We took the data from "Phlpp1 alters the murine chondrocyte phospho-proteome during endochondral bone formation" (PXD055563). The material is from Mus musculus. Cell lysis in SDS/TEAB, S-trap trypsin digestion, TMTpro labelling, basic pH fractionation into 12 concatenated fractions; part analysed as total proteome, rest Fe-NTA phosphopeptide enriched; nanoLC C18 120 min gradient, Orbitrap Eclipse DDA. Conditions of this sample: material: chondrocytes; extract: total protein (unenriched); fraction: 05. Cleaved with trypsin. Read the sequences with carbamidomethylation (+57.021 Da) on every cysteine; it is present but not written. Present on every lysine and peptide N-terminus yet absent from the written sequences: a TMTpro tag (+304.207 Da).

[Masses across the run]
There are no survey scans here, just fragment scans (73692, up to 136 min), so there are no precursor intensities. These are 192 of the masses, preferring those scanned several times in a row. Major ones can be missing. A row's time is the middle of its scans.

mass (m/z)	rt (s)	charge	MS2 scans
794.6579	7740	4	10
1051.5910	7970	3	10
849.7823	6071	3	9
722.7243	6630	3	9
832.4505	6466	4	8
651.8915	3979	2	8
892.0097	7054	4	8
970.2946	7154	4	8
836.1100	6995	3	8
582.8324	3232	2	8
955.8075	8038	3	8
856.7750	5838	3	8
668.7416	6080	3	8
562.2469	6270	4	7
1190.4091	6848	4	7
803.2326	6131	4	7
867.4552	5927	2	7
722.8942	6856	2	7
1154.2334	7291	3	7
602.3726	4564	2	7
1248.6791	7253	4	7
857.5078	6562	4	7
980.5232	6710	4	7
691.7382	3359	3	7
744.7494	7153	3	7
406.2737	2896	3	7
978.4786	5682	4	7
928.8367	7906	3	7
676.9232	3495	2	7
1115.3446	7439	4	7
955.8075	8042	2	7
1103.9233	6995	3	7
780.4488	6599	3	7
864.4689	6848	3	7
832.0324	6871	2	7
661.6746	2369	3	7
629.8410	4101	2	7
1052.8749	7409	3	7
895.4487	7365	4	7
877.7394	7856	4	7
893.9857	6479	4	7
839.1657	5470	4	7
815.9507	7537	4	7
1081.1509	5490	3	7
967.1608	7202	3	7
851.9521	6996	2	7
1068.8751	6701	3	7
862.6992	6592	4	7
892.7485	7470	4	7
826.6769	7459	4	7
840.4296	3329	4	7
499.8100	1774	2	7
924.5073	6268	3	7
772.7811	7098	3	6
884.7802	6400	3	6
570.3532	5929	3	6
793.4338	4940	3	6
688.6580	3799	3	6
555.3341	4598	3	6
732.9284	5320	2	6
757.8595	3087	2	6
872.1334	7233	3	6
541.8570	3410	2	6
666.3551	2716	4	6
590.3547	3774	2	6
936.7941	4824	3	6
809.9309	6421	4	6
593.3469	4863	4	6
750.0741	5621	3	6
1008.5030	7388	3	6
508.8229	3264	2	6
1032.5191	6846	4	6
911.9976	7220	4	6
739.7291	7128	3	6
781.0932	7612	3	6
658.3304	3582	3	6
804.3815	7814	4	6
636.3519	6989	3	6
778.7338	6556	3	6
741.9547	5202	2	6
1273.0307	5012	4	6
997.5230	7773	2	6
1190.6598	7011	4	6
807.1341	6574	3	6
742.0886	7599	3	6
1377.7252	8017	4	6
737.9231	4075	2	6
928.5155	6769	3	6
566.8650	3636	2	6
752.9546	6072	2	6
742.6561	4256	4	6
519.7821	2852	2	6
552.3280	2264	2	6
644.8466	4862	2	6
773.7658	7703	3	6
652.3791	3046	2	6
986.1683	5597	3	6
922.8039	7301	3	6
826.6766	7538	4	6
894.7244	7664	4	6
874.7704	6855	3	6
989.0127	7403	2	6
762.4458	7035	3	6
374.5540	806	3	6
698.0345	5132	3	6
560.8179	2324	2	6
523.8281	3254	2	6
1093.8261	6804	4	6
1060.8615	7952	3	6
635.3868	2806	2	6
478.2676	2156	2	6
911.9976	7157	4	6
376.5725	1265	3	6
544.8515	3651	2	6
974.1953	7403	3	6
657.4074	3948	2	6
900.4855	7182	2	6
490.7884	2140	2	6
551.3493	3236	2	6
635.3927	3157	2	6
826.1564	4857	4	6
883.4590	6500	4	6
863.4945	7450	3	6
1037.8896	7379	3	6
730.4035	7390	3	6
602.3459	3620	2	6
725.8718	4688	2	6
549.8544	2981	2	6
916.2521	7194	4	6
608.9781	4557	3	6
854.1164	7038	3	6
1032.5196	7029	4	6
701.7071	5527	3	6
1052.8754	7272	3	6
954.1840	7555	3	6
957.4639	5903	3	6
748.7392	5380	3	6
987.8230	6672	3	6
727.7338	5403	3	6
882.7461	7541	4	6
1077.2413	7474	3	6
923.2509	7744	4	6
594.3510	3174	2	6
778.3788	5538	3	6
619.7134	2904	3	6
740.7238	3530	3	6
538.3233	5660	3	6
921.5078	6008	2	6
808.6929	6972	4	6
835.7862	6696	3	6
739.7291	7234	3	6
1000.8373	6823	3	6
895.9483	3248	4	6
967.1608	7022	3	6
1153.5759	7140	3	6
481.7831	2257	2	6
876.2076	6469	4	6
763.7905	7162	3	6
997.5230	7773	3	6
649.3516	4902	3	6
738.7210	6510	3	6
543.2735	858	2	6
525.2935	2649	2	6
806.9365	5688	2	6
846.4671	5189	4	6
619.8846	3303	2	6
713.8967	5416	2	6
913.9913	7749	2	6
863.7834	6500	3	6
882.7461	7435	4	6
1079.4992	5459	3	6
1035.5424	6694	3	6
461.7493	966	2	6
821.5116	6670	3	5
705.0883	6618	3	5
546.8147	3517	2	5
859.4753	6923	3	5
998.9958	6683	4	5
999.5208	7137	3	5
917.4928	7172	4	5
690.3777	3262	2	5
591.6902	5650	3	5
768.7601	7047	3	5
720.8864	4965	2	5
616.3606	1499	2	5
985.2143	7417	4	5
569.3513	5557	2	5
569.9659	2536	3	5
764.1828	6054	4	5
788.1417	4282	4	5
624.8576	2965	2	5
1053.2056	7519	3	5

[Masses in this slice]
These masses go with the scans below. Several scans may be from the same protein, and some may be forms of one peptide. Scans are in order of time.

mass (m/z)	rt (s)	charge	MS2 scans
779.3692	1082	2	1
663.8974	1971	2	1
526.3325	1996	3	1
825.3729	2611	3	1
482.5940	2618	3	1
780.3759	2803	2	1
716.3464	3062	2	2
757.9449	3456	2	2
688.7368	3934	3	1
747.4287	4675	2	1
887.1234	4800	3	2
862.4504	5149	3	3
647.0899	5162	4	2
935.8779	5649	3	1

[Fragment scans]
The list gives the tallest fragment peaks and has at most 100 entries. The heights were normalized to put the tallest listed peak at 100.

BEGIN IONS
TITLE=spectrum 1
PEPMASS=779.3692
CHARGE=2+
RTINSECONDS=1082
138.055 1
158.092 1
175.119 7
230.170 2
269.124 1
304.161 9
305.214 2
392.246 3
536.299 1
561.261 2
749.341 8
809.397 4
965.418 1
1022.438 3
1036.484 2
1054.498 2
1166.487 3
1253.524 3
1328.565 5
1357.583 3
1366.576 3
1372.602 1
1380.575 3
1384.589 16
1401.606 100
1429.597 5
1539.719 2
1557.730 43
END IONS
Peak identities:
y1 175.119
y2 304.161
y5 561.261
y7 749.341
y9 965.418
y10 1022.438
y12 1166.487
b1 392.246
b3 536.299
b6 809.397
b9 1054.498
y1-NH3 158.092
b9-H2O 1036.484
parent 1557.730
whole tag 305.214
Sequence: SGSGSESTGAEER - 99%

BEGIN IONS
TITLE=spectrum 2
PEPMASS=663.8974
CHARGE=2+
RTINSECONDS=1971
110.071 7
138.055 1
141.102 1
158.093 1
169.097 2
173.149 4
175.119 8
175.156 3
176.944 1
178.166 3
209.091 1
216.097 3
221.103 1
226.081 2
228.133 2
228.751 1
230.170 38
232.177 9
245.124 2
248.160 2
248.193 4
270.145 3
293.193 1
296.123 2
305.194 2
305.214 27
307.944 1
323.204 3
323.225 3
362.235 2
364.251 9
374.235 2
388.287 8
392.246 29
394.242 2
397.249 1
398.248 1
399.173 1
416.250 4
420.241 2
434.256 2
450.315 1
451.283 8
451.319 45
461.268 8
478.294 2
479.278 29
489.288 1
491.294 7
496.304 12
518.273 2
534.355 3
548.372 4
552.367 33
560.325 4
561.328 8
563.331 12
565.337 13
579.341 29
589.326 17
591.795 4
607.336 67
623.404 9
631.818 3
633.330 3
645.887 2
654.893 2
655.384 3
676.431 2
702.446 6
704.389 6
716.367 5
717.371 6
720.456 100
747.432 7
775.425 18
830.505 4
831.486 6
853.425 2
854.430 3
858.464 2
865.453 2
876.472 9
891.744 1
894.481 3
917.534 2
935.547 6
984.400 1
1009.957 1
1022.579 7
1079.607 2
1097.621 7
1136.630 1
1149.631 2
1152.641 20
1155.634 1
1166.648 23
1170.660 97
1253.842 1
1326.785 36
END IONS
Peak identities:
y1 451.319
y2 552.367
y3 623.404
y4 720.456
y6 935.547
b1 392.246
b2 479.278
b3 607.336
b4 704.389
b5 775.425
b6 876.472
y2-H2O 534.355
y4-H2O 702.446
y5-H2O 830.505
y5-NH3 831.486
y5-NH3++ 416.250
y6-H2O 917.534
b2-H2O 461.268
b3-H2O 589.326
b6-H2O 858.464
a1 364.251
a2 451.283
a3 579.341
a5 747.432
parent-H2O++ 654.893
parent-NH3++ 655.384
parent 1326.785
internal PA-CO 141.102
internal PA 169.097
internal SQ 216.097
internal PAT 270.145
whole tag 305.214
Sequence: SSQPATK - 99%

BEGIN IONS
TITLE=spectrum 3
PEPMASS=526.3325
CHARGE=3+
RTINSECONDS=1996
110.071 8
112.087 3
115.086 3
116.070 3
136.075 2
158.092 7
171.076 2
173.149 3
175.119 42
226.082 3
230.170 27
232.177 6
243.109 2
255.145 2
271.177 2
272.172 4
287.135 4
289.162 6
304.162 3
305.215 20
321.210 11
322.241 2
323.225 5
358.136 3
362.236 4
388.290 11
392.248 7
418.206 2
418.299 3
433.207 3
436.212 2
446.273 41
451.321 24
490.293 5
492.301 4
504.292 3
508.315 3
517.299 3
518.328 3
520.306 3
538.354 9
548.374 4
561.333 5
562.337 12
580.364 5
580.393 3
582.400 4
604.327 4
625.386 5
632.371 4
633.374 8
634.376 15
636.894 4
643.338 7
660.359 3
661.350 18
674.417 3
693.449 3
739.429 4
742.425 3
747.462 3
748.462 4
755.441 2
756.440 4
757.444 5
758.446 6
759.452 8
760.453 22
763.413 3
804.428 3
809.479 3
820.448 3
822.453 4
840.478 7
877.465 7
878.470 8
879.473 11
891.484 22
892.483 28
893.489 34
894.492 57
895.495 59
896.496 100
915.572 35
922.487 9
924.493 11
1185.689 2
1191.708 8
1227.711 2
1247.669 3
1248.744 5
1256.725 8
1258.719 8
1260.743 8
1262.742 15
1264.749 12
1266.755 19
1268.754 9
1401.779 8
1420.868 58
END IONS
Peak identities:
y1 451.321
y2 538.354
y3 625.386
y5 739.429
y6 840.478
whole tag 305.215
Sequence: KTGGSSK - 90%

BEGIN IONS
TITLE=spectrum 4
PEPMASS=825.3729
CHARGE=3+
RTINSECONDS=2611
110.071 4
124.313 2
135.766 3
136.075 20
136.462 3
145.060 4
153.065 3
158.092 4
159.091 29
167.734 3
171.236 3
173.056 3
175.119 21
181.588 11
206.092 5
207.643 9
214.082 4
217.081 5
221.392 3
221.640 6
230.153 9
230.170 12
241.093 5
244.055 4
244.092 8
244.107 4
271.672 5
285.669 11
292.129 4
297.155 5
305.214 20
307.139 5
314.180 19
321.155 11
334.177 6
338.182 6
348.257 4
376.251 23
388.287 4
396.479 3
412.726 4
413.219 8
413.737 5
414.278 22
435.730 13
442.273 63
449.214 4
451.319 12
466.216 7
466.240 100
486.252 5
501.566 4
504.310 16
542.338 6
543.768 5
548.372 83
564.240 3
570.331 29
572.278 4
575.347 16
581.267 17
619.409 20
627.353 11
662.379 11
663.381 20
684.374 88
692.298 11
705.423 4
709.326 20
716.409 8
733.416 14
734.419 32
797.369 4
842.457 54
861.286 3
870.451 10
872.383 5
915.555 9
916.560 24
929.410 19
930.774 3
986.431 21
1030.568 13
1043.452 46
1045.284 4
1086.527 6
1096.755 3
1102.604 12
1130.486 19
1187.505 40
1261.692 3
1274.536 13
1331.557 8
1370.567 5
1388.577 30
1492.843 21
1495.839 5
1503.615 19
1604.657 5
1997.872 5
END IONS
Peak identities:
y1 175.119
y2 338.182
y4 466.240
y5 581.267
y6 709.326
y7 872.383
y8 929.410
y9 986.431
y10 1043.452
y11 1130.486
y12 1187.505
y13 1274.536
y14 1331.557
y15 1388.577
y16 1503.615
y17 1604.657
b1 442.273
b1++ 221.640
b2 570.331
b2++ 285.669
b3 627.353
b3++ 314.180
b4 684.374
b5 870.451
b5++ 435.730
b6++ 486.252
b7 1086.527
b7++ 543.768
b8++ 572.278
y1-NH3 158.092
y2-NH3 321.155
y4-NH3 449.214
y5-NH3 564.240
y6-NH3 692.298
y15-H2O 1370.567
b4-NH3++ 334.177
a1 414.278
a2 542.338
a5 842.457
internal GS 145.060
internal DG 173.056
internal TD 217.081
internal QD 244.092
internal GW 244.107
internal YQ 292.129
immonium H 110.071
immonium Y 136.075
immonium W 159.091
whole tag 305.214
Sequence: HQGGWTDGGSGSGGGYQDGAYR - 99%
Probably co-isolated: AQASAPAQAPK, 2+, precursor 824.49. Ions: y1 451.319, b2 504.310, y2 548.372, b3 575.347, y3 619.409, b4 662.379, b5 733.416, y6 915.555

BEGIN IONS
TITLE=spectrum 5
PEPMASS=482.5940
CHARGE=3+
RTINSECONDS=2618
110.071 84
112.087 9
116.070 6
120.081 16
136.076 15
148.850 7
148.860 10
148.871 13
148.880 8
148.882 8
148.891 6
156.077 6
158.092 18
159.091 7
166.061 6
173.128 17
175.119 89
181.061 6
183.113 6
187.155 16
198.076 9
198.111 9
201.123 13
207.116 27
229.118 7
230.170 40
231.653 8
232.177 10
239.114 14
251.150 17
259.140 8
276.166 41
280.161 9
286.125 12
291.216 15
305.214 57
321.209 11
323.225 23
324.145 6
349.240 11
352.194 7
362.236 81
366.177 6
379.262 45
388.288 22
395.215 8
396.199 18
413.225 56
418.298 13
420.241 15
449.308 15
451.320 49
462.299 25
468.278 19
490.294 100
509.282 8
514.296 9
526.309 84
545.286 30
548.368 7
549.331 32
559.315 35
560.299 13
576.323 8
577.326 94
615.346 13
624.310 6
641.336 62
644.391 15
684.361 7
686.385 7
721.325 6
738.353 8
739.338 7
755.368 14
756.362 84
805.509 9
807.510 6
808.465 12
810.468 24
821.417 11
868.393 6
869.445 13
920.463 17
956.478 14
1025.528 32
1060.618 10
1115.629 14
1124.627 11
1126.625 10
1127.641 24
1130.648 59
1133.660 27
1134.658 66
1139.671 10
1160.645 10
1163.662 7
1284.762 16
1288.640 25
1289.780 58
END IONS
Peak identities:
y1 175.119
y2 276.166
y3 413.225
y3++ 207.116
y4 526.309
y5 641.336
y6 756.362
y7 869.445
y8 956.478
b1 362.236
b2 490.294
b3 577.326
b6 920.463
y1-NH3 158.092
y2-NH3 259.140
y3-H2O 395.215
y3-NH3 396.199
y3-H2O++ 198.111
y4-NH3 509.282
y5-NH3 624.310
y6-H2O 738.353
y6-NH3 739.338
b3-H2O 559.315
b3-NH3 560.299
a2 462.299
a3 549.331
internal SL-CO 173.128
internal SL-H2O 183.113
internal SL 201.123
internal LD 229.118
internal HT 239.114
internal LH 251.150
internal DLH 366.177
immonium H 110.071
immonium R-NH3 112.087
whole tag 305.214
Sequence: GQSLDDLHTR - 99%

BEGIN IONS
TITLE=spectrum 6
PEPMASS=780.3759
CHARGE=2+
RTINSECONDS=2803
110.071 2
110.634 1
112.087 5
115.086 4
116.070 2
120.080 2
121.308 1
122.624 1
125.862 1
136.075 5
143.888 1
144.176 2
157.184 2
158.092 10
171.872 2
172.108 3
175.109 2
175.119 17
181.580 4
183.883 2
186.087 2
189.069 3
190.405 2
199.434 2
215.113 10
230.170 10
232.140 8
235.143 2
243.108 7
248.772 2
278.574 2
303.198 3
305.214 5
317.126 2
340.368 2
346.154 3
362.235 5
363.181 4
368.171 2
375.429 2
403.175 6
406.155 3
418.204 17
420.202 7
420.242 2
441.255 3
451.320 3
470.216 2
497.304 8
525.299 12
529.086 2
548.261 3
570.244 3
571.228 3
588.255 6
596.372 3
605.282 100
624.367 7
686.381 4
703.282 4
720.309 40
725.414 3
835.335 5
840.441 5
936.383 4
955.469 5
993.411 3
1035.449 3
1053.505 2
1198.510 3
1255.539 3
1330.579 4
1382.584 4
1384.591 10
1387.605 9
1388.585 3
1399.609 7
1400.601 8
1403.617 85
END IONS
Peak identities:
y1 175.119
y2 232.140
y3 363.181
y4 420.202
y5 548.261
y6 605.282
y7 720.309
y8 835.335
y9 936.383
y10 1035.449
y11 1198.510
b1 362.235
b2 525.299
b3 624.367
b4 725.414
b5 840.441
b6 955.469
y1-NH3 158.092
y2-NH3 215.113
y3-NH3 346.154
y4-NH3 403.175
y6-NH3 588.255
y7-NH3 703.282
a2 497.304
a3 596.372
internal GQ 186.087
internal GM 189.069
internal GQG 243.108
internal QGM 317.126
immonium R-NH3 112.087
immonium Y 136.075
whole tag 305.214
Sequence: GYVTDDGQGMGR - 99%

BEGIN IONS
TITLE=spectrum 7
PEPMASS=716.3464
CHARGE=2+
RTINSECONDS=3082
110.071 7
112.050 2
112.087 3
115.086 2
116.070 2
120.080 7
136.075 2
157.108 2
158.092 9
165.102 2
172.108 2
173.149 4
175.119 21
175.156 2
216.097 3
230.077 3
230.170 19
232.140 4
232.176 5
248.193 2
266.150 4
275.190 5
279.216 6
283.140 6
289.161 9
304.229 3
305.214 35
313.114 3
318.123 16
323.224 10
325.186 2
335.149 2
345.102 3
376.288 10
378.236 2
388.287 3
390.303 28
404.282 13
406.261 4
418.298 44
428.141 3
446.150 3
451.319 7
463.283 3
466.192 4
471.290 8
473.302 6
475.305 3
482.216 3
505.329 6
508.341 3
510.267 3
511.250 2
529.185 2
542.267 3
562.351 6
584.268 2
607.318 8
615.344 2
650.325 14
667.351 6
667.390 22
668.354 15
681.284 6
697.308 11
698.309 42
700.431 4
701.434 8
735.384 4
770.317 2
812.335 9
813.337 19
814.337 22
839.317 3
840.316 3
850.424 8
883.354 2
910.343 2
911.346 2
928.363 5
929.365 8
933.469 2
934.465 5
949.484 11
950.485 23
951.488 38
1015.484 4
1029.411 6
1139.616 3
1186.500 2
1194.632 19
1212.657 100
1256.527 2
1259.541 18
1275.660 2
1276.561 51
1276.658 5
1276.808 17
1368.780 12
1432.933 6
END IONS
Peak identities:
y1 175.119
y2 335.149
y3 482.216
y5 697.308
y6 812.335
b1 404.282
b2 505.329
b4 735.384
y1-H2O 157.108
y1-NH3 158.092
y2-NH3 318.123
y7-NH3 910.343
a1 376.288
immonium R-NH3 112.087
immonium F 120.080
whole tag 305.214
y7-NH3 M+1 911.346
Sequence: VTN(+0.98)DNTFCR - 90%

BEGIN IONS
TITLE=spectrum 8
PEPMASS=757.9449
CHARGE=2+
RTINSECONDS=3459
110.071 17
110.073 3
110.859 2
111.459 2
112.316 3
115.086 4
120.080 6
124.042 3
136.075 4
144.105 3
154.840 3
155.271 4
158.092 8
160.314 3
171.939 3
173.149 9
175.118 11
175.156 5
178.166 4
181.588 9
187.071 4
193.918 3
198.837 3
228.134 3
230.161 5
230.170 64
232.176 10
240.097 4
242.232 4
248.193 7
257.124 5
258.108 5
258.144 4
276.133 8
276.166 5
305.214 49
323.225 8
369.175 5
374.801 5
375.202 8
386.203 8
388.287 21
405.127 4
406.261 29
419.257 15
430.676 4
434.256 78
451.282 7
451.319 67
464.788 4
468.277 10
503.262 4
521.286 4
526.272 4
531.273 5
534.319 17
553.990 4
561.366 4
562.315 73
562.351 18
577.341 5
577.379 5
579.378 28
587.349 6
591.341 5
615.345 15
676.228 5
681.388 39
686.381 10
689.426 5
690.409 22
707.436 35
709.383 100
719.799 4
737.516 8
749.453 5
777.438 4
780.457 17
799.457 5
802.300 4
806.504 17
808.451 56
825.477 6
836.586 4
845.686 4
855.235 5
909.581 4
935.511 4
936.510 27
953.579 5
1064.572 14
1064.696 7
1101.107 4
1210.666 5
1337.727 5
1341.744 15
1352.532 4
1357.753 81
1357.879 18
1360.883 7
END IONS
Peak identities:
y1 451.319
y2 579.378
y3 707.436
y4 806.504
y5 953.579
b1 434.256
b2 562.315
b3 709.383
b4 808.451
b5 936.510
b6 1064.572
y2-H2O 561.366
y2-NH3 562.351
y3-H2O 689.426
y3-NH3 690.409
a1 406.261
a2 534.319
a3 681.388
a4 780.457
internal VQ 228.134
internal QQ 257.124
internal QF 276.133
internal QFV 375.202
internal QFVQ 503.262
immonium F 120.080
whole tag 305.214
Sequence: EQFVQQK - 99%

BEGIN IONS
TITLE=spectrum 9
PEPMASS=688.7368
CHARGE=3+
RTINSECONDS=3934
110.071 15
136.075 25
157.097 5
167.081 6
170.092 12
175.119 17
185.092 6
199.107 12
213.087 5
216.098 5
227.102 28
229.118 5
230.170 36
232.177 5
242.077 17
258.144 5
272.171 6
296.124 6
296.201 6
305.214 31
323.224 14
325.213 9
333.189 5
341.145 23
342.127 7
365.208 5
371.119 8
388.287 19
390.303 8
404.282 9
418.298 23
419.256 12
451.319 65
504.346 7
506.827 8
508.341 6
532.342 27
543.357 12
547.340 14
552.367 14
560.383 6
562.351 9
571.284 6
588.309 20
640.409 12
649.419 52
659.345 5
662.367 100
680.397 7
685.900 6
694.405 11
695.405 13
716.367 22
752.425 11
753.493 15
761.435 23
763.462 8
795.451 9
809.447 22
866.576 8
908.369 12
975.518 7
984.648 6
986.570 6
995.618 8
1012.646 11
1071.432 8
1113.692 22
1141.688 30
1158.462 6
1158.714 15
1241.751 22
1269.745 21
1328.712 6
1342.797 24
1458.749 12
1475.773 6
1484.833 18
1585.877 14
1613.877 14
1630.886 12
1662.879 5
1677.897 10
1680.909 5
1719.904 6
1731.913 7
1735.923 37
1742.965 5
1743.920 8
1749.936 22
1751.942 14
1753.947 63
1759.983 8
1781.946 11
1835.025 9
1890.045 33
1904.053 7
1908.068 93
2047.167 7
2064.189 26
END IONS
Peak identities:
y1 451.319
y3 694.405
y4 795.451
b1 404.282
b2 560.383
b6 1012.646
b6++ 506.827
b7 1141.688
b8 1269.745
b9++ 685.900
b10 1484.833
b11 1613.877
y2-H2O 562.351
b2-NH3 543.357
b3-NH3 640.409
b4-NH3 753.493
b5-NH3 866.576
b6-NH3 995.618
a6 984.648
a7 1113.692
a8 1241.751
a11 1585.877
parent 2064.189
whole tag 305.214
Sequence: VRPLLEEQTNEK - 99%

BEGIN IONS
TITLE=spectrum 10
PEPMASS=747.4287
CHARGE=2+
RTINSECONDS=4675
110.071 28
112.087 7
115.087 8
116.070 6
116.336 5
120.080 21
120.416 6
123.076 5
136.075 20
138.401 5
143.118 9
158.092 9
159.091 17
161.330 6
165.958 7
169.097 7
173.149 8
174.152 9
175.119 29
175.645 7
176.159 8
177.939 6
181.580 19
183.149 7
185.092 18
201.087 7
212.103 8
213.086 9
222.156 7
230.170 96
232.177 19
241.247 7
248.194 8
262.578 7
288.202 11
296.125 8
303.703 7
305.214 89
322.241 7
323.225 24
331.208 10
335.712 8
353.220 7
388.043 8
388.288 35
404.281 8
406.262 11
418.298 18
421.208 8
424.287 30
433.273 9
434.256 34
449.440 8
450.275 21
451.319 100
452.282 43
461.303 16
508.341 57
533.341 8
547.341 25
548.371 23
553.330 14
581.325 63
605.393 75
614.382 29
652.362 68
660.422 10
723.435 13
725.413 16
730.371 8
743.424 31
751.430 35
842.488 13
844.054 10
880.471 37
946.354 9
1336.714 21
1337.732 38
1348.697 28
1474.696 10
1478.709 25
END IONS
Peak identities:
y1 451.319
y2 614.382
y3 743.424
y4 842.488
b1 452.282
b2 581.325
b3 652.362
b4 751.430
b5 880.471
y3-H2O 725.413
a1 424.287
a2 553.330
a4 723.435
immonium F 120.080
immonium Y 136.075
whole tag 305.214
Sequence: FEAVEYK - 99%

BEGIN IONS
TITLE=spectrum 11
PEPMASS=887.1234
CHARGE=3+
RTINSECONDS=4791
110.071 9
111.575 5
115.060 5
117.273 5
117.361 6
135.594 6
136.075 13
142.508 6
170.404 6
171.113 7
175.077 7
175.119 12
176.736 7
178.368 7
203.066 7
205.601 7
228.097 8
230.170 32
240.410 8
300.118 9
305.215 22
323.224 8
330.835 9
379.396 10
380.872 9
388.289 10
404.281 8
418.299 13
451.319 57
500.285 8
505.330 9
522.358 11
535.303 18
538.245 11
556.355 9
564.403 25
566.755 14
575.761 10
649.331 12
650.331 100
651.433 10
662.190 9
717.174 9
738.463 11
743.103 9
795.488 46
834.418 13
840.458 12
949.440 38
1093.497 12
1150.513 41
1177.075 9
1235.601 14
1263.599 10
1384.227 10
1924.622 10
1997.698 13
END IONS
Peak identities:
y1 451.319
y2 564.403
y3 651.433
y4 738.463
y5 795.488
b2 535.303
b3 650.331
b5 834.418
b6 949.440
b8 1093.497
b9 1150.513
b10 1263.599
a10 1235.601
internal GL 171.113
internal SD 203.066
internal DPS 300.118
whole tag 305.215
Sequence: TEDPSDSGGLGSTADAVGSSLK - 99%

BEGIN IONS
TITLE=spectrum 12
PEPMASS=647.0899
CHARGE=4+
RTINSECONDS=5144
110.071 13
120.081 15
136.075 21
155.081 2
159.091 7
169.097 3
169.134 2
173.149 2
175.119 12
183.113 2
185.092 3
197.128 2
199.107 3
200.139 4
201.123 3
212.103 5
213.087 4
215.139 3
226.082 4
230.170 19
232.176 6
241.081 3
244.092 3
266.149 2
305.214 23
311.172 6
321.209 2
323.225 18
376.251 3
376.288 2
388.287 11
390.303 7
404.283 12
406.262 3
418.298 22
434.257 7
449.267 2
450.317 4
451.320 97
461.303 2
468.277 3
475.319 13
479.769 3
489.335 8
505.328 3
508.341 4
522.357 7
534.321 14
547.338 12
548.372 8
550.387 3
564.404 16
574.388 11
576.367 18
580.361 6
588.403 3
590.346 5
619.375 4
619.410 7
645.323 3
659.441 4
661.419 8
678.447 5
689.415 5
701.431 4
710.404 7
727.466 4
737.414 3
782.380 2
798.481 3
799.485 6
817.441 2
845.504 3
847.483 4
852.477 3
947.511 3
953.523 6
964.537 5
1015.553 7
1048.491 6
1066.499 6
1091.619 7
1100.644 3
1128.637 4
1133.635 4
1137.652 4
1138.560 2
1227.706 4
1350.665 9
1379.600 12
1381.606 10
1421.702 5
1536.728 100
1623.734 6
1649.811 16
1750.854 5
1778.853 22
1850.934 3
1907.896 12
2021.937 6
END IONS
Peak identities:
y1 451.320
y2 564.404
y3 678.447
b1 418.298
b5 964.537
b8 1350.665
b9 1421.702
b10 1536.728
b11 1649.811
b12 1778.853
b13 1907.896
b14 2021.937
y3-NH3 661.419
b5-NH3 947.511
a1 390.303
a12 1750.854
whole tag 305.214
Sequence: LCMVRPCEADLEENIK - 99%

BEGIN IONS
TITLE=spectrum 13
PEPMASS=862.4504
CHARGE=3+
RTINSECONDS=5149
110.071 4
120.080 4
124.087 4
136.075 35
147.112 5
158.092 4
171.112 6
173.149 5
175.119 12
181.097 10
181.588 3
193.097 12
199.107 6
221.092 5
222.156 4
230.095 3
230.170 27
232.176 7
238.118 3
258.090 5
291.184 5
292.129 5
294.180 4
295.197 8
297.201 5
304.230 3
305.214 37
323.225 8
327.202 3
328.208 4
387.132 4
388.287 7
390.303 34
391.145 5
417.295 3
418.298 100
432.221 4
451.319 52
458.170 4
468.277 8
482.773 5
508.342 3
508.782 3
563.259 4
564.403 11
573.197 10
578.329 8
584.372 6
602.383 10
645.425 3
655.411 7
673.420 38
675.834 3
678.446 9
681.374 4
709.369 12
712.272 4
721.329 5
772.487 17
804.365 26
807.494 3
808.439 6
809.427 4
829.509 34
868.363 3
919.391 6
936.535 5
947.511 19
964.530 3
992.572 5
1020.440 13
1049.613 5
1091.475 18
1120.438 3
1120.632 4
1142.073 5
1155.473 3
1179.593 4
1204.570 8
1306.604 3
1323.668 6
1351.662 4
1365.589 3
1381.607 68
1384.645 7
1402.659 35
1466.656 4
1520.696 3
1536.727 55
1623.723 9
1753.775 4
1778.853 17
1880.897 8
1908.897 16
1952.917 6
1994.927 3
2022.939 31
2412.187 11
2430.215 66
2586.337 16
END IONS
Same neutral mass as scan 12, at another charge and at about the same time. The peaks in common include scan 12's b1, b5, b10, b12, y1, y2 and y3.
Peak identities:
y1 451.319
y2 564.403
y3 678.446
y4 807.494
y5 936.535
y6 1049.613
b1 418.298
b2 578.329
b3 709.369
b4 808.439
b5 964.530
b5++ 482.773
b8++ 675.834
b10 1536.727
b12 1778.853
b5-NH3 947.511
a1 390.303
a3 681.374
internal PCE 387.132
internal CMV 391.145
internal PCEA 458.170
internal PCEAD 573.197
whole tag 305.214
Sequence: LCMVRPCEADLEENIK - 99%

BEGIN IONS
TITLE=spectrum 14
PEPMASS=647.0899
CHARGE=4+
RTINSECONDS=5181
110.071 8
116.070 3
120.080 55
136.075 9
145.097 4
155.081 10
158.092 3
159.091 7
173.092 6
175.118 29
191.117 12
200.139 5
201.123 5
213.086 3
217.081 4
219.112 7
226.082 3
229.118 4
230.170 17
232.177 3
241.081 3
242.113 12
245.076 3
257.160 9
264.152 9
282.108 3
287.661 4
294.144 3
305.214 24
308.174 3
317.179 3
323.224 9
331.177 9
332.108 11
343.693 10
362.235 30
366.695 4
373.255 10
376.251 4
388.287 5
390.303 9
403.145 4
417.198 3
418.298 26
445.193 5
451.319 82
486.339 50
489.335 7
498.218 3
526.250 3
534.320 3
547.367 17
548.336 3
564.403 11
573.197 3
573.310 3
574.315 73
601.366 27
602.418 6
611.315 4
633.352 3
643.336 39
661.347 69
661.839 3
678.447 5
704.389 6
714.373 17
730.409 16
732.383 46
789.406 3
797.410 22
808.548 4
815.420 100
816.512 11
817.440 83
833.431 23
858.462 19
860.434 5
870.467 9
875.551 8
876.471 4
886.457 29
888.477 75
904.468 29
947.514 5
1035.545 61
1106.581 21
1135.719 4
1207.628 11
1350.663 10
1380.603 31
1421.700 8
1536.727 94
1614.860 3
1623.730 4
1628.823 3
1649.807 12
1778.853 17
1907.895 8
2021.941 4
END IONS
The same precursor as scan 12. Shared peaks include that scan's b10, b11, b12, b13, b14, y1, y2 and y3.
Peak identities:
y1 451.319
y2 564.403
y3 678.447
b1 418.298
b7++ 611.315
b8 1350.663
b9 1421.700
b10 1536.727
b11 1649.807
b12 1778.853
b13 1907.895
b14 2021.941
y7-NH3++ 574.315
b5-NH3 947.514
a1 390.303
internal PCEAD 573.197
whole tag 305.214
Sequence: LCMVRPCEADLEENIK - 99%

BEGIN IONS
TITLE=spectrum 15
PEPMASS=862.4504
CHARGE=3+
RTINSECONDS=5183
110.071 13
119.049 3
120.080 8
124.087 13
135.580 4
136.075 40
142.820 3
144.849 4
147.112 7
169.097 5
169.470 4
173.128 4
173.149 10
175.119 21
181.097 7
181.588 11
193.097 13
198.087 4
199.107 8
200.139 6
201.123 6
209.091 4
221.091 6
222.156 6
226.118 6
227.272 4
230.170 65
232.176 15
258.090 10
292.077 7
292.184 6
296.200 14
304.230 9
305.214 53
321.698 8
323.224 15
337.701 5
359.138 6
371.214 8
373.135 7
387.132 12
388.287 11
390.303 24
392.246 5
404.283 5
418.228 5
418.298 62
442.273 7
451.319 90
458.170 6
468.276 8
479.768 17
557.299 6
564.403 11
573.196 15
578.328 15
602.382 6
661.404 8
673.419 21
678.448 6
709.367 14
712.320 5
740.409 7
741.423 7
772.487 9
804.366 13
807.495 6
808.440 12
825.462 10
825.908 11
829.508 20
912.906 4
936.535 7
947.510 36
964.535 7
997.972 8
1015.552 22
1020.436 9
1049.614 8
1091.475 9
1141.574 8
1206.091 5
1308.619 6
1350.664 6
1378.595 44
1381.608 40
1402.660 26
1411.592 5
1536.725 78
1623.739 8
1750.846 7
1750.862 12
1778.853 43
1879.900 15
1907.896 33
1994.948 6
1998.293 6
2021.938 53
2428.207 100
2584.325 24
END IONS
The same precursor as scan 13. The peaks in common include scan 13's b10, b12, y1, y2, y3, y4, y5 and y6.
Peak identities:
y1 451.319
y2 564.403
y3 678.448
y4 807.495
y5 936.535
y6 1049.614
b1 418.298
b2 578.328
b3 709.367
b4 808.440
b5 964.535
b8 1350.664
b10 1536.725
b12 1778.853
b13 1907.896
b14 2021.938
b5-NH3 947.510
a1 390.303
a12 1750.862
a13 1879.900
internal EEN 373.135
internal PCE 387.132
internal PCEA 458.170
internal PCEAD 573.196
whole tag 305.214
Sequence: LCMVRPCEADLEENIK - 99%

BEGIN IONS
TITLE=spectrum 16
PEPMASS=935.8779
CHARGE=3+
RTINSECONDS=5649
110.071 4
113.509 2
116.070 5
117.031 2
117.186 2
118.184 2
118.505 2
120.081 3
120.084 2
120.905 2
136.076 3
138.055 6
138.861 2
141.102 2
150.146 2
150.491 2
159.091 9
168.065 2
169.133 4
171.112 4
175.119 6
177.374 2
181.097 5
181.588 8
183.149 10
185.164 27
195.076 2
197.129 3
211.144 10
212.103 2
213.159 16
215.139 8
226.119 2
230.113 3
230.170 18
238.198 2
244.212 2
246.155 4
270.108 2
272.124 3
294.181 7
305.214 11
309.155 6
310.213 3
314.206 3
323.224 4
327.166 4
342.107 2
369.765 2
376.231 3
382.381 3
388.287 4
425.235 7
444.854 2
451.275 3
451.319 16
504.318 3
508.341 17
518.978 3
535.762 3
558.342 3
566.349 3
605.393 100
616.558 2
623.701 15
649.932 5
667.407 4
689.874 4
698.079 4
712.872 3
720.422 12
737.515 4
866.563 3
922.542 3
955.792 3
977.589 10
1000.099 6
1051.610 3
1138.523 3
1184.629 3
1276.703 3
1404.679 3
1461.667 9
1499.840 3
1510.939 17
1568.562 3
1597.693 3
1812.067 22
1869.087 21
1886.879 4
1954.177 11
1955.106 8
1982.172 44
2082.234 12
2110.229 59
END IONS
Peak identities:
y1 116.070
y2 215.139
b1 737.515
b2 866.563
b3++ 649.932
b5 1510.939
b8 1812.067
b9 1869.087
b10 1982.172
b11 2110.229
y2-H2O 197.129
a10 1954.177
a11 2082.234
internal VDG 272.124
internal PLV 310.213
internal PLVN(+0.98) 425.235
whole tag 305.214
Sequence: KEKPDSVDGLQPLVN(+0.98)GVP - 90%

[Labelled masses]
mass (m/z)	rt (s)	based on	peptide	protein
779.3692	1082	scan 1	SGSGSESTGAEER	Trip12
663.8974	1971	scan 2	SSQPATK	Golga3
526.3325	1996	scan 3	KTGGSSK	Trip12 (or a close relative)
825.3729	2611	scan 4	HQGGWTDGGSGSGGGYQDGAYR	Fam98a
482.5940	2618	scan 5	GQSLDDLHTR	Golga3
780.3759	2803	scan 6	GYVTDDGQGMGR	Fmr1
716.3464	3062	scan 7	VTN(+0.98)DNTFCR	Ccn2
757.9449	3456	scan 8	EQFVQQK	Golga3
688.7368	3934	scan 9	VRPLLEEQTNEK	Stfa3
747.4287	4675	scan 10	FEAVEYK	Stfa3 (or a close relative)
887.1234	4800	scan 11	TEDPSDSGGLGSTADAVGSSLK	Golga3
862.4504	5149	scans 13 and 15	LCMVRPCEADLEENIK	Ccn2
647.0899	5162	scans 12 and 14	LCMVRPCEADLEENIK	Ccn2
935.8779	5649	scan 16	KEKPDSVDGLQPLVN(+0.98)GVP	Fmr1

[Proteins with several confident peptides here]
- Scans 1 and 3: 2 peptides of E3 ubiquitin-protein ligase TRIP12 (Trip12, G5E870). These scans cover residues 159-171 and 253-259 of its 2025 residues. 1 of the peptides could also come from a close relative.
- Scans 2, 5, 8 and 11: 4 peptides of Golgin subfamily A member 3 (Golga3, P55937). These scans cover residues 174-180, 251-272, 733-742 and 839-845 of its 1487 residues.
- Scans 6 and 16: 2 peptides of Fragile X messenger ribonucleoprotein 1 (Fmr1, P35922). These scans cover residues 459-470 and 597-614 of its 614 residues.
- Scans 7, 12, 13, 14 and 15: 2 peptides of CCN family member 2 (Ccn2, P29268). These scans cover residues 220-228 and 235-250 of its 348 residues.
- Scans 9 and 10: 2 peptides of Stefin-3 (Stfa3, P35173). These scans cover residues 29-40 and 44-50 of its 103 residues. 1 of the peptides could also come from a close relative.